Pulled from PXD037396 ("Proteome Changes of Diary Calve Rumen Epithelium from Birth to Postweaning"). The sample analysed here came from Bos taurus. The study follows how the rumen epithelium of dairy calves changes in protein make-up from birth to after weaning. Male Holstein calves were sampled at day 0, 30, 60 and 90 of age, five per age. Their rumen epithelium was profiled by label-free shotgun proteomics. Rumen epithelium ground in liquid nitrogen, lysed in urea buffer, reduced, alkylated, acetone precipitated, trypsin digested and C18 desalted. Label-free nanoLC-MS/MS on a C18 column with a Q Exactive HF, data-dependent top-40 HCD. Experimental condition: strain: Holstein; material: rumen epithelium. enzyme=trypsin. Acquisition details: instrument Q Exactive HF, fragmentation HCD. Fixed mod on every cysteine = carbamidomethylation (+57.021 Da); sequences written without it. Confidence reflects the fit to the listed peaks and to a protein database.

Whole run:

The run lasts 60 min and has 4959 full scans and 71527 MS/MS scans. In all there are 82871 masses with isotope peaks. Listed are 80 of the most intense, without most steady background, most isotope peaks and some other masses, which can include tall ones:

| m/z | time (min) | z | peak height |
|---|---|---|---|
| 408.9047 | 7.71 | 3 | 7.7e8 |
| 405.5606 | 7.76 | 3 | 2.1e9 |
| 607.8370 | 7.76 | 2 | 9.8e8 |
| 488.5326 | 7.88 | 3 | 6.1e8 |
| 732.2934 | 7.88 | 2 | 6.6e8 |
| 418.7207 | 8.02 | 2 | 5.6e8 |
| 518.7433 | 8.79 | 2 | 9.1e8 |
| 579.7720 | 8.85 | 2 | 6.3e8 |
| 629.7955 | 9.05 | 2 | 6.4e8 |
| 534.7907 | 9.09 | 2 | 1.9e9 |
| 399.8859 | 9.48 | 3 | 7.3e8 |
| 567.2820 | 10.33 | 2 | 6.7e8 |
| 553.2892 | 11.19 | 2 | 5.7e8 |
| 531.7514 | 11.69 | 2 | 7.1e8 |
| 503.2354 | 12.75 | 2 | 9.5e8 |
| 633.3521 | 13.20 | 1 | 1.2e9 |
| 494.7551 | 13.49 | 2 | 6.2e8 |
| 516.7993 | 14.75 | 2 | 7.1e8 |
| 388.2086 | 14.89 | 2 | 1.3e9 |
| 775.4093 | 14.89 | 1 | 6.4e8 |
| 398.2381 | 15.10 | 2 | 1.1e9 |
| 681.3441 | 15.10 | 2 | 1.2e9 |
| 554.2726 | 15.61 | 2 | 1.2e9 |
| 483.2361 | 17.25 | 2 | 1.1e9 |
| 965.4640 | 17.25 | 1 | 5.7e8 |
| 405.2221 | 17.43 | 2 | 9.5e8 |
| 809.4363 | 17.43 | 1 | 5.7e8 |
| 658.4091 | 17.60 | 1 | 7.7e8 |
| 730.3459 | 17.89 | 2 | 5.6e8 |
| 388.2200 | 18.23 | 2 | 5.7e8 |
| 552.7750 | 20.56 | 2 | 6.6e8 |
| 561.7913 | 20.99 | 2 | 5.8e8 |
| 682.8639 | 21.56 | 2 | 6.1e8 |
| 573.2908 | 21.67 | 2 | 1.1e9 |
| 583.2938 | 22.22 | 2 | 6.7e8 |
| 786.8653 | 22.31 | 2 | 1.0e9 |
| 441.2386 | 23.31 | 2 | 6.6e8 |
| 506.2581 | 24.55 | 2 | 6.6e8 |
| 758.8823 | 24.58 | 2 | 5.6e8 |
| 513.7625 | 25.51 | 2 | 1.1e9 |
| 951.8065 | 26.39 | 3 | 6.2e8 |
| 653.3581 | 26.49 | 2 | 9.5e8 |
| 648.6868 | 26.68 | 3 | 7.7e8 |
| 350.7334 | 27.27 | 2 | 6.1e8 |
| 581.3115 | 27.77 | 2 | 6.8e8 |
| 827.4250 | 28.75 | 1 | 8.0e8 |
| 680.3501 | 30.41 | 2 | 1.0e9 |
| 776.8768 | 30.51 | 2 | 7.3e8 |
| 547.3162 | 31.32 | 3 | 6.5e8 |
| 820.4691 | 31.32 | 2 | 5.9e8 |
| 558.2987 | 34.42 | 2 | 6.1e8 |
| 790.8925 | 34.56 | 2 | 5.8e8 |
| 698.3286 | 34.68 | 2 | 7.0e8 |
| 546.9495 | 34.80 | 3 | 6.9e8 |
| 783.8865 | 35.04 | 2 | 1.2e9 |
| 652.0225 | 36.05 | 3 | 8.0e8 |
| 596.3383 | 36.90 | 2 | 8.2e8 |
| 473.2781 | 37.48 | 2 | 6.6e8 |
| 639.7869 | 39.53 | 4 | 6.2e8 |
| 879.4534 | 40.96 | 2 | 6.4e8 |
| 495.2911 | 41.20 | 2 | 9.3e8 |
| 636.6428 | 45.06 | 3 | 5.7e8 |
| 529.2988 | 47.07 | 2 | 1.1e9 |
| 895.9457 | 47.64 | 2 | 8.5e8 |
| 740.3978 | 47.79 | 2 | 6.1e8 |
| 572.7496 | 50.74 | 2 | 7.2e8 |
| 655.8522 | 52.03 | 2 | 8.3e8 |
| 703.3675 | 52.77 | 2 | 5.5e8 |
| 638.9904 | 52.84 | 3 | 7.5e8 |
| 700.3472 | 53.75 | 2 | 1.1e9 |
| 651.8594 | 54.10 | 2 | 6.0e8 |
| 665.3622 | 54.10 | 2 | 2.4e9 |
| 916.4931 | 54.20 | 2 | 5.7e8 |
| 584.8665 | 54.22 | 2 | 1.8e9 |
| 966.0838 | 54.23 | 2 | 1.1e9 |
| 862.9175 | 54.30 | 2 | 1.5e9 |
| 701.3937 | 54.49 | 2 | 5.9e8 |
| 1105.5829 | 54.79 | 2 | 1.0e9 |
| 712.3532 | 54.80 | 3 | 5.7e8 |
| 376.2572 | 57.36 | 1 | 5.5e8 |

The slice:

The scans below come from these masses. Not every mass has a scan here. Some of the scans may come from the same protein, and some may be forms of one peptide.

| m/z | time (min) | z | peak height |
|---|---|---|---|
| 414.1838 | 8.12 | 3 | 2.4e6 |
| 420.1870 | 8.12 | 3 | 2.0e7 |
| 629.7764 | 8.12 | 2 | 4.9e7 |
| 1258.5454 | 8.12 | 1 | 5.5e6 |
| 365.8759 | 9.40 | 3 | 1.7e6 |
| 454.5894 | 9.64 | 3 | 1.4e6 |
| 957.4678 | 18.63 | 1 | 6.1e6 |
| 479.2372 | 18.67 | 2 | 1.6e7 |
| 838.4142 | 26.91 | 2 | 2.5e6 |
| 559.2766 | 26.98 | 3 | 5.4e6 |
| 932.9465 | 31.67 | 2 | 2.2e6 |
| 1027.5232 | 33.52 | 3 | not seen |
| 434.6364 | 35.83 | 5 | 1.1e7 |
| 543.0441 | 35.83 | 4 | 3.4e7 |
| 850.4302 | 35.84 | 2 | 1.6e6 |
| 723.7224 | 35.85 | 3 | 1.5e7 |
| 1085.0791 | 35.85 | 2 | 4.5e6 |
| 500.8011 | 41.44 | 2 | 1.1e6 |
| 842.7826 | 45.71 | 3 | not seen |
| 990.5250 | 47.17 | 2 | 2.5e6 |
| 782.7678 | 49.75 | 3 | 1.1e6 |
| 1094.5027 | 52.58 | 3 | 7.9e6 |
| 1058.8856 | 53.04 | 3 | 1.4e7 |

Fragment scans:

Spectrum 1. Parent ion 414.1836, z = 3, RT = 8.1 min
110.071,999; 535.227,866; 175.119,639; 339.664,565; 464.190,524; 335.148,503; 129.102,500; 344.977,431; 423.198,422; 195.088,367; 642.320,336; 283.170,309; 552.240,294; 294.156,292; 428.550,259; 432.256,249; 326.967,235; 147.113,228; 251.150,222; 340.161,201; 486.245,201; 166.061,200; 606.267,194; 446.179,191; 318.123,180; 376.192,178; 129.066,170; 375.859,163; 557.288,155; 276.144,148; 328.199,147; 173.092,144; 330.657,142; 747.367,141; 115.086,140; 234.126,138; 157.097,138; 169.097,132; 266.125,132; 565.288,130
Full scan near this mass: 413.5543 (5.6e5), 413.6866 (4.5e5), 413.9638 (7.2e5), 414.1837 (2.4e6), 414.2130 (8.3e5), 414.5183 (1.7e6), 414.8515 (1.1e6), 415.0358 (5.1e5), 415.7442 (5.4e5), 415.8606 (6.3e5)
Best candidate: HGVEET[-18.0106]AAECR - strong, 90%
Protein: 17beta-estradiol 17-dehydrogenase (HSD17B13, Q29RS1)
Assigned peaks:
m/z 110.071: H immonium
m/z 129.102: GV-CO internal
m/z 157.097: GV internal
m/z 175.119: y(1)
m/z 195.088: b(2)
m/z 276.144: b(3)-H2O
m/z 294.156: b(3)
m/z 318.123: y(2)-NH3
m/z 335.148: y(2)
m/z 423.198: b(4)
m/z 446.179: y(3)-H2O
m/z 464.190: y(3)
m/z 535.227: y(4)
m/z 552.240: b(5)
m/z 606.267: y(5)

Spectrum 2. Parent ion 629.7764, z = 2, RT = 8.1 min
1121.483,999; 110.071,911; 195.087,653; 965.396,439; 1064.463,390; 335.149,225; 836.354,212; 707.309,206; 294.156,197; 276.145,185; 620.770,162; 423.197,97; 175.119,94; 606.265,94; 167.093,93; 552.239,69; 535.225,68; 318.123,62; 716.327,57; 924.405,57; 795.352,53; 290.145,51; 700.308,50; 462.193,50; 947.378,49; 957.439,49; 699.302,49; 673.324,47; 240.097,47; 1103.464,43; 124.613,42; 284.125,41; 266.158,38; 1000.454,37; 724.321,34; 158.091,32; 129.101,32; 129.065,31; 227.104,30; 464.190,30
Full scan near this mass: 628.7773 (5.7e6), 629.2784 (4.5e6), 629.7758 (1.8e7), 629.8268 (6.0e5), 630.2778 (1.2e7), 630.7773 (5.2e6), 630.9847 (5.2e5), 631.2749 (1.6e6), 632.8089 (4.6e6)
Compared with scan 1, this peptide measures about 18.01 Da heavier. Shared peaks include scan 1's b(3), b(4), b(5), y(1), y(2), y(3), y(4) and y(5).
Best candidate: HGVEETAAECR - very strong, 99%
Protein: 17beta-estradiol 17-dehydrogenase (HSD17B13, Q29RS1)
Assigned peaks:
m/z 110.071: H immonium
m/z 158.091: y(1)-NH3
m/z 167.093: a(2)
m/z 175.119: y(1)
m/z 195.087: b(2)
m/z 266.158: a(3)
m/z 276.145: b(3)-H2O
m/z 294.156: b(3)
m/z 318.123: y(2)-NH3
m/z 335.149: y(2)
m/z 423.197: b(4)
m/z 464.190: y(3)
m/z 535.225: y(4)
m/z 552.239: b(5)
m/z 606.265: y(5)
m/z 620.770: prec-H2O++
m/z 707.309: y(6)
m/z 724.321: b(7)
m/z 795.352: b(8)
m/z 836.354: y(7)
m/z 924.405: b(9)
m/z 947.378: y(8)-H2O
m/z 965.396: y(8)
m/z 1064.463: y(9)
m/z 1103.464: y(10)-H2O
m/z 1121.483: y(10)

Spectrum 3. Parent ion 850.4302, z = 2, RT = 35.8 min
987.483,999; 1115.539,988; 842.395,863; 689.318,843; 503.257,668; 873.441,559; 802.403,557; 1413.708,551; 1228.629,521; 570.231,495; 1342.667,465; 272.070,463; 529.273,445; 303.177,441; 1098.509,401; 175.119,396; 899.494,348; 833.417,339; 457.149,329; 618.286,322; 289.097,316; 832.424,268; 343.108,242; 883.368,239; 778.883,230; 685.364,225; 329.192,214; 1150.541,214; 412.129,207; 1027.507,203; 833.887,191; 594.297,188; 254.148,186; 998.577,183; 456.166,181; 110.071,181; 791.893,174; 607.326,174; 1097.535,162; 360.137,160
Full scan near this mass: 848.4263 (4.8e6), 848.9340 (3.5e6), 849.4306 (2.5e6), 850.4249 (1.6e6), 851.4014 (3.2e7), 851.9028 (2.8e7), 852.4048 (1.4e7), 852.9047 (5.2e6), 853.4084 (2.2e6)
Best candidate: VGGEETEVTIGGLEPGR - strong, 90%
Protein: Tenascin XB (TNXB, A0AAA9RSG2)
Assigned peaks:
m/z 175.119: y(1)
m/z 329.192: y(3)
m/z 685.364: y(7)
m/z 791.893: y(16)-H2O++
m/z 899.494: y(9)
m/z 998.577: y(10)
m/z 1228.629: y(12)
Likely co-fragmented peptide: QCANLQNAIADAEQR (2+), giving b(2) 289.097, y(2) 303.177, y(4) 503.257, y(5) 618.286, y(6) 689.318, y(7) 802.403, y(8) 873.441, y(9) 987.483, y(10) 1115.539, y(12) 1342.667, y(13) 1413.708

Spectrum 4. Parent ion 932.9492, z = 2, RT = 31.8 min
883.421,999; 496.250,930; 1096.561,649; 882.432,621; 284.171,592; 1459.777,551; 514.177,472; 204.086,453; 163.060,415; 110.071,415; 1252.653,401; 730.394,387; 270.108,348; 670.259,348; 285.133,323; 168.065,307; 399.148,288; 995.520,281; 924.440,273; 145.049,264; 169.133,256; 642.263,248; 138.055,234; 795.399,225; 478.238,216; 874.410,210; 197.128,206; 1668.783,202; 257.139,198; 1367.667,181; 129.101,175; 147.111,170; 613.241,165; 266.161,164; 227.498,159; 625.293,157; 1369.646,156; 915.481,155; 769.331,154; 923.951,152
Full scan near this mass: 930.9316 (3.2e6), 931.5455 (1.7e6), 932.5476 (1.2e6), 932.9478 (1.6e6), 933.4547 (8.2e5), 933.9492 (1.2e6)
Best candidate: VPGDEDGVTISGLEPDHK - very strong, 99%
Protein: Tenascin XB (TNXB, A0AAA9RSG2)
Assigned peaks:
m/z 110.071: H immonium
m/z 129.101: y(1)-H2O
m/z 147.111: y(1)
m/z 169.133: a(2)
m/z 197.128: b(2)
m/z 266.161: y(2)-H2O
m/z 270.108: PGD internal
m/z 284.171: y(2)
m/z 399.148: PGDE internal
m/z 478.238: y(4)-H2O
m/z 496.250: y(4)
m/z 514.177: PGDED internal
m/z 613.241: b(6)
m/z 625.293: y(5)
m/z 670.259: b(7)
m/z 769.331: b(8)
m/z 795.399: y(7)
m/z 874.410: y(17)-H2O++
m/z 882.432: y(8)
m/z 883.421: y(17)++
m/z 923.951: prec-H2O++
m/z 924.440: prec-NH3++
m/z 995.520: y(9)
m/z 1096.561: y(10)
m/z 1252.653: y(12)
m/z 1367.667: y(13)
m/z 1369.646: b(14)
m/z 1668.783: y(16)

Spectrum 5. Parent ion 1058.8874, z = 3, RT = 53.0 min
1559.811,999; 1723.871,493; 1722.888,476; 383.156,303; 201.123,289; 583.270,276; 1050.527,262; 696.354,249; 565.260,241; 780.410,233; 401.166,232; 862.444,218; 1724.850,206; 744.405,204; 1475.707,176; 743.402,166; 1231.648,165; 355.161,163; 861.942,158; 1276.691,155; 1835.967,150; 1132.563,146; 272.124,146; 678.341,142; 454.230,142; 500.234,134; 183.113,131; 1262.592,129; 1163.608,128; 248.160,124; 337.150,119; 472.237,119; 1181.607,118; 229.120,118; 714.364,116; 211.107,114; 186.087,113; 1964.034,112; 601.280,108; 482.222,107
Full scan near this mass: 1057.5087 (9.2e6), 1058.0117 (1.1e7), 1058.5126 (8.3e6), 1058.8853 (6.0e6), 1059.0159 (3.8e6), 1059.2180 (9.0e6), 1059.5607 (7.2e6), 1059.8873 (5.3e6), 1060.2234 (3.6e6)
Best candidate: EVGDVTIVVNNAGAIYPADLLSTKDEEITK - very strong, 98%
Protein: 17beta-estradiol 17-dehydrogenase (HSD17B13, Q29RS1)
Assigned peaks:
m/z 186.087: NA internal
m/z 201.123: a(2)
m/z 211.107: b(2)-H2O
m/z 229.120: b(2)
m/z 248.160: y(2)
m/z 272.124: VGD internal
m/z 383.156: b(4)-H2O
m/z 401.166: b(4)
m/z 472.237: a(5)
m/z 482.222: b(5)-H2O
m/z 500.234: b(5)
m/z 583.270: b(6)-H2O
m/z 601.280: b(6)
m/z 714.364: b(7)
m/z 780.410: y(14)++
m/z 861.942: y(15)++
m/z 862.444: y(7)
m/z 1050.527: y(9)
m/z 1163.608: y(10)
m/z 1181.607: y(22)++
m/z 1276.691: y(11)
m/z 1559.811: y(14)
m/z 1722.888: y(15)
m/z 1835.967: y(16)
m/z 1964.034: y(18)

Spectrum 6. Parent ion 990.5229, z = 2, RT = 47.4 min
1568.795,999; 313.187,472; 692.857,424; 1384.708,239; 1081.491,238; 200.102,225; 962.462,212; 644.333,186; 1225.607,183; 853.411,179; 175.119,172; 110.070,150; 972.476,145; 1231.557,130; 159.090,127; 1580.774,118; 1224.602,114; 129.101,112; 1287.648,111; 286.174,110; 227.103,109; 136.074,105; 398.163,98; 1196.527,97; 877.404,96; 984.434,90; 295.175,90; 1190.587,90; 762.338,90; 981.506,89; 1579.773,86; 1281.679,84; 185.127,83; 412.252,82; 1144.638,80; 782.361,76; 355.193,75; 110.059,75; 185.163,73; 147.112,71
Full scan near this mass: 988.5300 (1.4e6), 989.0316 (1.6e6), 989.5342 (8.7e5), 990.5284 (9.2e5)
Best candidate: QALVPSPPPESPYELSLR - strong, 90%
Protein: Tenascin XB (TNXB, A0AAA9RSG2)
Assigned peaks:
m/z 136.074: Y immonium
m/z 175.119: y(1)
m/z 185.127: AL internal
m/z 200.102: b(2)
m/z 227.103: PE internal
m/z 295.175: b(3)-H2O
m/z 313.187: b(3)
m/z 412.252: b(4)
m/z 644.333: y(11)++
m/z 692.857: y(12)++
m/z 981.506: prec-H2O++
m/z 1190.587: y(10)
m/z 1287.648: y(11)
m/z 1384.708: y(12)
m/z 1568.795: y(14)

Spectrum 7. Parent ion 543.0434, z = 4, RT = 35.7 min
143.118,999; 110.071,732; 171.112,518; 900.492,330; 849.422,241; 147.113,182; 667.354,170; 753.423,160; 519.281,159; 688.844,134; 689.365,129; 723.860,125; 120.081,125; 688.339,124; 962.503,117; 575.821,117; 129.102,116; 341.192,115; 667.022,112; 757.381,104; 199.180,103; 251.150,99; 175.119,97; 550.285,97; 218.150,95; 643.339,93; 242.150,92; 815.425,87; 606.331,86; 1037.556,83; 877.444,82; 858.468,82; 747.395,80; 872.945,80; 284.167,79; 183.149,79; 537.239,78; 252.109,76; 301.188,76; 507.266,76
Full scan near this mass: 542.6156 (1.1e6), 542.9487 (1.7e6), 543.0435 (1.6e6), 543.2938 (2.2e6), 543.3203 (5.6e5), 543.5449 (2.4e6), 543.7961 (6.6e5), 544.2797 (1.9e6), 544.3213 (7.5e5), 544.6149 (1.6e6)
Best candidate: AVAAINHVQDIHFEAVIGHK - very strong, 99%
Protein: 17beta-estradiol 17-dehydrogenase (HSD17B13, Q29RS1)
Assigned peaks:
m/z 110.071: H immonium
m/z 120.081: F immonium
m/z 129.102: y(1)-H2O
m/z 143.118: a(2)
m/z 147.113: y(1)
m/z 171.112: b(2)
m/z 242.150: b(3)
m/z 251.150: IH internal
m/z 252.109: NH internal
m/z 284.167: y(2)
m/z 341.192: y(3)
m/z 519.281: y(9)++
m/z 575.821: y(10)++
m/z 643.339: y(17)+++
m/z 667.022: y(18)+++
m/z 667.354: y(18)+++ 13C
m/z 688.844: y(12)-NH3++
m/z 753.423: y(7)
m/z 815.425: y(14)++
m/z 900.492: y(8)
m/z 1037.556: y(9)

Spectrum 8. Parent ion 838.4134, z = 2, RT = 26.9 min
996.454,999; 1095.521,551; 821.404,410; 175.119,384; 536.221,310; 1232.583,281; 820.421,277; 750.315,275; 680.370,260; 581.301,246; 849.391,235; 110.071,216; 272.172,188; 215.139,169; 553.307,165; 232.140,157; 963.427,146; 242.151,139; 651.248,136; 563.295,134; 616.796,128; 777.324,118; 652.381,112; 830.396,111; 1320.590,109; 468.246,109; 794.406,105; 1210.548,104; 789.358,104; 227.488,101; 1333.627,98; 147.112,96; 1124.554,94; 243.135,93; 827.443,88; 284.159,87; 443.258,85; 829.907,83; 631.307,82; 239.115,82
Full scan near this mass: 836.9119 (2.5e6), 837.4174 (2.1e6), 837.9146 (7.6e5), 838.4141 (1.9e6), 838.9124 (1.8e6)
Best candidate: LGATTHVFVVDCSNR - very strong, 99%
Protein: 17beta-estradiol 17-dehydrogenase (HSD17B13, Q29RS1)
Assigned peaks:
m/z 110.071: H immonium
m/z 175.119: y(1)
m/z 239.115: TH internal
m/z 242.151: b(3)
m/z 536.221: y(4)
m/z 553.307: a(6)
m/z 563.295: b(6)-H2O
m/z 581.301: b(6)
m/z 616.796: y(10)++
m/z 651.248: y(5)
m/z 680.370: b(7)
m/z 750.315: y(6)
m/z 827.443: b(8)
m/z 829.907: prec-NH3++
m/z 849.391: y(7)
m/z 996.454: y(8)
m/z 1095.521: y(9)
m/z 1232.583: y(10)
m/z 1333.627: y(11)

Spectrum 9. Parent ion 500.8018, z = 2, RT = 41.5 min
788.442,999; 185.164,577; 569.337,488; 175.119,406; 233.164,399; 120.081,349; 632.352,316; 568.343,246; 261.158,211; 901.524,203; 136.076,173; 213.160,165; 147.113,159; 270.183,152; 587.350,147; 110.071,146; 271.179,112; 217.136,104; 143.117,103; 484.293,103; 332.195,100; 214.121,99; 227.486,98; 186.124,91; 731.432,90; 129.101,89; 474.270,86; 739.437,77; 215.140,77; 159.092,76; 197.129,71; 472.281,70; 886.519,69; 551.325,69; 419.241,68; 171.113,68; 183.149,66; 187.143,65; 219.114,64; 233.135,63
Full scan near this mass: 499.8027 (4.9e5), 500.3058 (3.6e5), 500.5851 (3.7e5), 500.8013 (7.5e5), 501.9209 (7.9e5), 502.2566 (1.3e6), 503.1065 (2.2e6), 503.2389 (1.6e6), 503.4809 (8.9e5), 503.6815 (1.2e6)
Best candidate: VLGVNVMLR - very strong, 99%
Protein: Cellular retinoic acid-binding protein 2 (CRABP2, Q5PXY7)
Assigned peaks:
m/z 143.117: LG-CO internal
m/z 171.113: LG internal
m/z 175.119: y(1)
m/z 185.164: a(2)
m/z 213.160: b(2)
m/z 270.183: b(3)
m/z 271.179: y(2)-NH3
m/z 419.241: y(3)
m/z 632.352: y(5)
m/z 731.432: y(6)
m/z 788.442: y(7)
m/z 901.524: y(8)

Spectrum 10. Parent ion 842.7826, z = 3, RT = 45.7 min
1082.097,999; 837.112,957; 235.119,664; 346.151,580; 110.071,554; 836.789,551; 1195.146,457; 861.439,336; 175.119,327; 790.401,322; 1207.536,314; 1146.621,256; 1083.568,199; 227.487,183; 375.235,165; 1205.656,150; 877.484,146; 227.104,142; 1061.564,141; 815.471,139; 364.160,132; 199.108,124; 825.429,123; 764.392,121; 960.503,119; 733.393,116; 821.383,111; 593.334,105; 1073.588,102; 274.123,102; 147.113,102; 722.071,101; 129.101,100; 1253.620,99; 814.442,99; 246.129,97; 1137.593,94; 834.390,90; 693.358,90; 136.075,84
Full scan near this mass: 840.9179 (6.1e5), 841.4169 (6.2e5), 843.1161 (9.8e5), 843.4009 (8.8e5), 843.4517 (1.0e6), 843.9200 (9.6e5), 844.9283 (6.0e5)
Best candidate: HPEPPERPLLGELTVAGATADSLR - strong, 90%
Protein: Tenascin XB (TNXB, A0AAA9RSG2)
Assigned peaks:
m/z 110.071: H immonium
m/z 175.119: y(1)
m/z 199.108: PE-CO internal
m/z 227.104: PE internal
m/z 235.119: b(2)
m/z 346.151: b(3)-H2O
m/z 364.160: b(3)
m/z 375.235: y(3)
m/z 733.393: y(7)
m/z 790.401: y(8)
m/z 836.789: prec-H2O+++
m/z 837.112: prec-NH3+++
m/z 861.439: y(9)
m/z 960.503: y(10)
m/z 1061.564: y(11)
m/z 1073.588: y(21)-NH3++
m/z 1082.097: y(21)++
m/z 1137.593: y(22)-H2O++
m/z 1146.621: y(22)++
m/z 1195.146: y(23)++
m/z 1205.656: b(11)-H2O

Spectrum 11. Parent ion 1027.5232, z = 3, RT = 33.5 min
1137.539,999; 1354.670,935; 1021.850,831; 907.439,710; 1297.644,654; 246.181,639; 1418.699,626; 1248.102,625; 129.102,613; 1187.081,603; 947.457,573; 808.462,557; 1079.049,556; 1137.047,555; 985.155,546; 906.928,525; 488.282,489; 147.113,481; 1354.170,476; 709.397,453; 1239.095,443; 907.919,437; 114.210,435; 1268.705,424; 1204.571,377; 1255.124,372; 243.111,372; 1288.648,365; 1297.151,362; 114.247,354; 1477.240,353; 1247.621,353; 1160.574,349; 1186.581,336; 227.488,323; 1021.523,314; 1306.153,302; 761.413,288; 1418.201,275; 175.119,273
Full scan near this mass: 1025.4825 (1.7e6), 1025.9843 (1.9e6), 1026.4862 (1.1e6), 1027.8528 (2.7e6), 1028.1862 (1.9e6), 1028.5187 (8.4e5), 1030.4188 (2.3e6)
Best candidate: KLGATTHVFVVDCSNREEIYSSVNQVK - strong, 90%
Protein: 17beta-estradiol 17-dehydrogenase (HSD17B13, Q29RS1)
Assigned peaks:
m/z 129.102: y(1)-H2O
m/z 147.113: y(1)
m/z 243.111: NQ internal
m/z 246.181: y(2)
m/z 488.282: y(4)
m/z 709.397: b(7)
m/z 761.413: y(7)
m/z 808.462: b(8)
m/z 906.928: y(15)++
m/z 907.439: y(8)-NH3
m/z 1021.523: prec-H2O+++
m/z 1021.850: prec-NH3+++
m/z 1079.049: b(19)++
m/z 1137.047: y(19)++
m/z 1137.539: y(19)++ 13C
m/z 1160.574: b(20)++
m/z 1186.581: y(20)++
m/z 1187.081: y(20)++ 13C
m/z 1239.095: b(22)-NH3++
m/z 1247.621: b(22)++
m/z 1255.124: y(21)++
m/z 1268.705: b(12)
m/z 1288.648: b(23)-NH3++
m/z 1297.151: b(23)++
m/z 1297.644: b(23)++ 13C
m/z 1354.170: b(24)++
m/z 1354.670: b(24)++ 13C
m/z 1418.201: b(25)++
m/z 1418.699: b(25)++ 13C

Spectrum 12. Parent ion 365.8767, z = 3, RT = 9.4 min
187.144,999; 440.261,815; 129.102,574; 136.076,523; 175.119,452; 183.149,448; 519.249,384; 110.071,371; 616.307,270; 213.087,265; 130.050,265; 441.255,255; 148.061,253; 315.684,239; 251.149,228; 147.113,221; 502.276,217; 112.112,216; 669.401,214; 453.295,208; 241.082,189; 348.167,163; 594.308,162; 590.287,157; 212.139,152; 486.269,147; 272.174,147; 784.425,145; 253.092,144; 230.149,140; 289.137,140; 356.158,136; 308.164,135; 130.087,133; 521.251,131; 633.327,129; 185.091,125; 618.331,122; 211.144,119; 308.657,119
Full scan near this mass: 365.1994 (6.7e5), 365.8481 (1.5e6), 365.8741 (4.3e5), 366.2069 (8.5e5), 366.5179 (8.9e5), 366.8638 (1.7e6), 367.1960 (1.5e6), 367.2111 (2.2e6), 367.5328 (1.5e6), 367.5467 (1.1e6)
Best candidate: TLPDTKPAPR - very strong, 99%
Protein: Tenascin XB (TNXB, A0AAA9RSG2)
Assigned peaks:
m/z 175.119: y(1)
m/z 187.144: a(2)
m/z 272.174: y(2)
m/z 440.261: y(4)
m/z 669.401: y(6)
m/z 784.425: y(7)

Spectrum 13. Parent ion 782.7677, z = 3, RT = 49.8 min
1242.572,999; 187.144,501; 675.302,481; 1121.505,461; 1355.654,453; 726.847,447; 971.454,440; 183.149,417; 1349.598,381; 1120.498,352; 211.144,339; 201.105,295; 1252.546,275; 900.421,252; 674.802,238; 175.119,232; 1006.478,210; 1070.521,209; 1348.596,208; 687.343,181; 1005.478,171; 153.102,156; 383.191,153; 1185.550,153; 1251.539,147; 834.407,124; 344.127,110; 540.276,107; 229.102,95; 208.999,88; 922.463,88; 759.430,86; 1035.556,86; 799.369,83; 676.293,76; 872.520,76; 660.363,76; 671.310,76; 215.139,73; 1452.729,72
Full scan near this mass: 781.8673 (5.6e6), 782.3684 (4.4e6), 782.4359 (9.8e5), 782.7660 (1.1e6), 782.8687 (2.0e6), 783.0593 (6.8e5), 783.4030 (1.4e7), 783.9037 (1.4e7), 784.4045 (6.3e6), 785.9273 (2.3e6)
Best candidate: HPKPEVLGTSADGALLVSLDGLR picked at isotope +1 - weak, 60%
Protein: Tenascin XB (TNXB, A0AAA9RSG2), if the peptide is right
Assigned peaks:
m/z 175.119: y(1)
m/z 660.363: y(6)
m/z 759.430: y(7)
m/z 872.520: y(8)

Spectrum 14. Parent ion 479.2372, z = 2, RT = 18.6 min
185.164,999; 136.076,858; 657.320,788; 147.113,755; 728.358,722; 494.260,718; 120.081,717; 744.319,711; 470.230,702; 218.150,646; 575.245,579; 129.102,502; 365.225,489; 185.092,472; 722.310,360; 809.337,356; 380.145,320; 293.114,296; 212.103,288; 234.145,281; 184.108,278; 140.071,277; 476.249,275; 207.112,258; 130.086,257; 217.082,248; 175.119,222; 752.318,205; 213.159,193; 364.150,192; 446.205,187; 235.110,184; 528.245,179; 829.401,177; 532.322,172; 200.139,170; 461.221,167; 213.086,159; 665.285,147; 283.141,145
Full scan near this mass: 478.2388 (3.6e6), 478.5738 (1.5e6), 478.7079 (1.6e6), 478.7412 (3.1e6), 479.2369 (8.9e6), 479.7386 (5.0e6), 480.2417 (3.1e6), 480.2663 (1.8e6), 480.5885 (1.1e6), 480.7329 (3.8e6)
Best candidate: QTAYEFAK - very strong, 99%
Protein: 17beta-estradiol 17-dehydrogenase (HSD17B13, Q29RS1)
Assigned peaks:
m/z 120.081: F immonium
m/z 129.102: y(1)-H2O
m/z 130.086: y(1)-NH3
m/z 136.076: Y immonium
m/z 147.113: y(1)
m/z 200.139: y(2)-H2O
m/z 212.103: b(2)-H2O
m/z 213.086: b(2)-NH3
m/z 218.150: y(2)
m/z 283.141: b(3)-H2O
m/z 293.114: YE internal
m/z 364.150: AYE internal
m/z 365.225: y(3)
m/z 446.205: b(4)-H2O
m/z 470.230: prec-H2O++
m/z 476.249: y(4)-H2O
m/z 494.260: y(4)
m/z 575.245: b(5)-H2O
m/z 657.320: y(5)
m/z 722.310: b(6)-H2O
m/z 728.358: y(6)
m/z 829.401: y(7)

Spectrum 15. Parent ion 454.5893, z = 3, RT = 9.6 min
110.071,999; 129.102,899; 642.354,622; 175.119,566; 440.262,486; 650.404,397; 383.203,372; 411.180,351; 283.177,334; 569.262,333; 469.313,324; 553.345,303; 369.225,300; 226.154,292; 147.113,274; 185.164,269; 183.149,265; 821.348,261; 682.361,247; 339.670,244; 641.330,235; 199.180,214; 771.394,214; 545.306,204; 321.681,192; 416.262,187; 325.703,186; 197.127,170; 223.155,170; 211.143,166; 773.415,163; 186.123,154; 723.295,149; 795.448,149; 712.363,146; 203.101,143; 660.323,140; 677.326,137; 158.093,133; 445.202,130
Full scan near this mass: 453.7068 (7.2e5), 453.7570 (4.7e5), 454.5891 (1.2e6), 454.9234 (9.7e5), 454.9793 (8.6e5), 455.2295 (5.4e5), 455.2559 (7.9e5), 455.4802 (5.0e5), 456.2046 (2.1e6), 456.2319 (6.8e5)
Best candidate: DGEKPGKPLAPPR - strong, 90%
Protein: Tenascin XB (TNXB, A0AAA9RSG2)
Assigned peaks:
m/z 158.093: y(1)-NH3
m/z 175.119: y(1)
m/z 283.177: KPG internal
m/z 325.703: y(6)++
m/z 369.225: y(3)
m/z 440.262: y(4)
m/z 553.345: y(5)
m/z 650.404: y(6)
m/z 712.363: b(7)

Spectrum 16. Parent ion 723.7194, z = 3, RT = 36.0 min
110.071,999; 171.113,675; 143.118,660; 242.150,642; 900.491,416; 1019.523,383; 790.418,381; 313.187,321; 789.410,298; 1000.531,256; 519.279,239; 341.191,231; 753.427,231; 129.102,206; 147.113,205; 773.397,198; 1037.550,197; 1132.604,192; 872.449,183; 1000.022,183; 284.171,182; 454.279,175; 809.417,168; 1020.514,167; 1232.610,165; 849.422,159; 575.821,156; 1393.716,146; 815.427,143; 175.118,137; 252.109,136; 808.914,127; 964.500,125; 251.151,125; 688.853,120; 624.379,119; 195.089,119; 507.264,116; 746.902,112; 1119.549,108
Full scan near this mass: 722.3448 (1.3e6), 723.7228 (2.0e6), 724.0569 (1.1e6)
Same neutral mass as scan 7, in a different charge state and at about the same time. Shared peaks include scan 7's y(2), y(3), y(7), y(8), y(9), y(9)++, y(10)++ and y(14)++.
Best candidate: AVAAINHVQDIHFEAVIGHK - very strong, 99%
Protein: 17beta-estradiol 17-dehydrogenase (HSD17B13, Q29RS1)
Assigned peaks:
m/z 110.071: H immonium
m/z 129.102: y(1)-H2O
m/z 143.118: a(2)
m/z 147.113: y(1)
m/z 171.113: b(2)
m/z 195.089: GH internal
m/z 242.150: b(3)
m/z 251.151: IH internal
m/z 252.109: NH internal
m/z 284.171: y(2)
m/z 313.187: b(4)
m/z 341.191: y(3)
m/z 454.279: y(4)
m/z 519.279: y(9)++
m/z 575.821: y(10)++
m/z 624.379: y(6)
m/z 688.853: y(12)-NH3++
m/z 746.902: y(13)++
m/z 753.427: y(7)
m/z 773.397: b(14)++
m/z 808.914: b(15)++
m/z 809.417: b(15)++ 13C
m/z 815.427: y(14)++
m/z 872.449: y(15)++
m/z 900.491: y(8)
m/z 964.500: y(17)++
m/z 1000.022: y(18)++
m/z 1000.531: y(18)++ 13C
m/z 1019.523: b(10)
m/z 1020.514: y(9)-NH3
m/z 1037.550: y(9)
m/z 1132.604: b(11)
m/z 1393.716: y(12)

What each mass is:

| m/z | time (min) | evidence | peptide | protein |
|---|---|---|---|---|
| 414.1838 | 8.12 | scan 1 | HGVEET[-18.0106]AAECR | HSD17B13 |
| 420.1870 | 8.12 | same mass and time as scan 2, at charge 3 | HGVEETAAECR | HSD17B13 |
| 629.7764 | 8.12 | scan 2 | HGVEETAAECR | HSD17B13 |
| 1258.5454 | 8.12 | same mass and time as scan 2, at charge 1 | HGVEETAAECR | HSD17B13 |
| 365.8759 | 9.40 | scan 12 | TLPDTKPAPR | TNXB |
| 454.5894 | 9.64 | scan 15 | DGEKPGKPLAPPR | TNXB |
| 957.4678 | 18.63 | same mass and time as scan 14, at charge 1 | QTAYEFAK | HSD17B13 |
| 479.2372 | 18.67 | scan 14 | QTAYEFAK | HSD17B13 |
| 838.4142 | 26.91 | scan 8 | LGATTHVFVVDCSNR | HSD17B13 |
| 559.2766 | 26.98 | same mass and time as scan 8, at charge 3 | LGATTHVFVVDCSNR | HSD17B13 |
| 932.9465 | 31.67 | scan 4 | VPGDEDGVTISGLEPDHK | TNXB |
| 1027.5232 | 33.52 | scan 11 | KLGATTHVFVVDCSNREEIYSSVNQVK | HSD17B13 |
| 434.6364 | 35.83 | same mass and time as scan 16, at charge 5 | AVAAINHVQDIHFEAVIGHK | HSD17B13 |
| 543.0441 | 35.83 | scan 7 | AVAAINHVQDIHFEAVIGHK | HSD17B13 |
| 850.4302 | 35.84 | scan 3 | VGGEETEVTIGGLEPGR | TNXB |
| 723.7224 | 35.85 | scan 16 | AVAAINHVQDIHFEAVIGHK | HSD17B13 |
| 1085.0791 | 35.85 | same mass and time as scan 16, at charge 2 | AVAAINHVQDIHFEAVIGHK | HSD17B13 |
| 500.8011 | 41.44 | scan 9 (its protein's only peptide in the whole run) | VLGVNVMLR | CRABP2 (rests on one peptide) |
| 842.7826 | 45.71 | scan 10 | HPEPPERPLLGELTVAGATADSLR | TNXB |
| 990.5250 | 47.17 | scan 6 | QALVPSPPPESPYELSLR | TNXB |
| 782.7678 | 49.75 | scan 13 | HPKPEVLGTSADGALLVSLDGLR picked at isotope +1 (uncertain) | TNXB, if the peptide is right |
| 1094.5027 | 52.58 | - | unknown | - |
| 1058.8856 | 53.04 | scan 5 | EVGDVTIVVNNAGAIYPADLLSTKDEEITK | HSD17B13 |

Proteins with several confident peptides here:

- Scans 1, 2, 5, 7, 8, 11, 14 and 16: 6 peptides of 17beta-estradiol 17-dehydrogenase (HSD17B13, Q29RS1). These scans cover residues 51-58, 71-108, 110-139 and 277-296 of its 300 residues.
- Scans 3, 4, 6, 10, 12 and 15: 6 peptides of Tenascin XB (TNXB, A0AAA9RSG2). These scans cover residues 1259-1276, 1297-1309, 1499-1522, 1671-1688, 3005-3021 and 3475-3484 of its 4372 residues. Scan 13 may belong here too.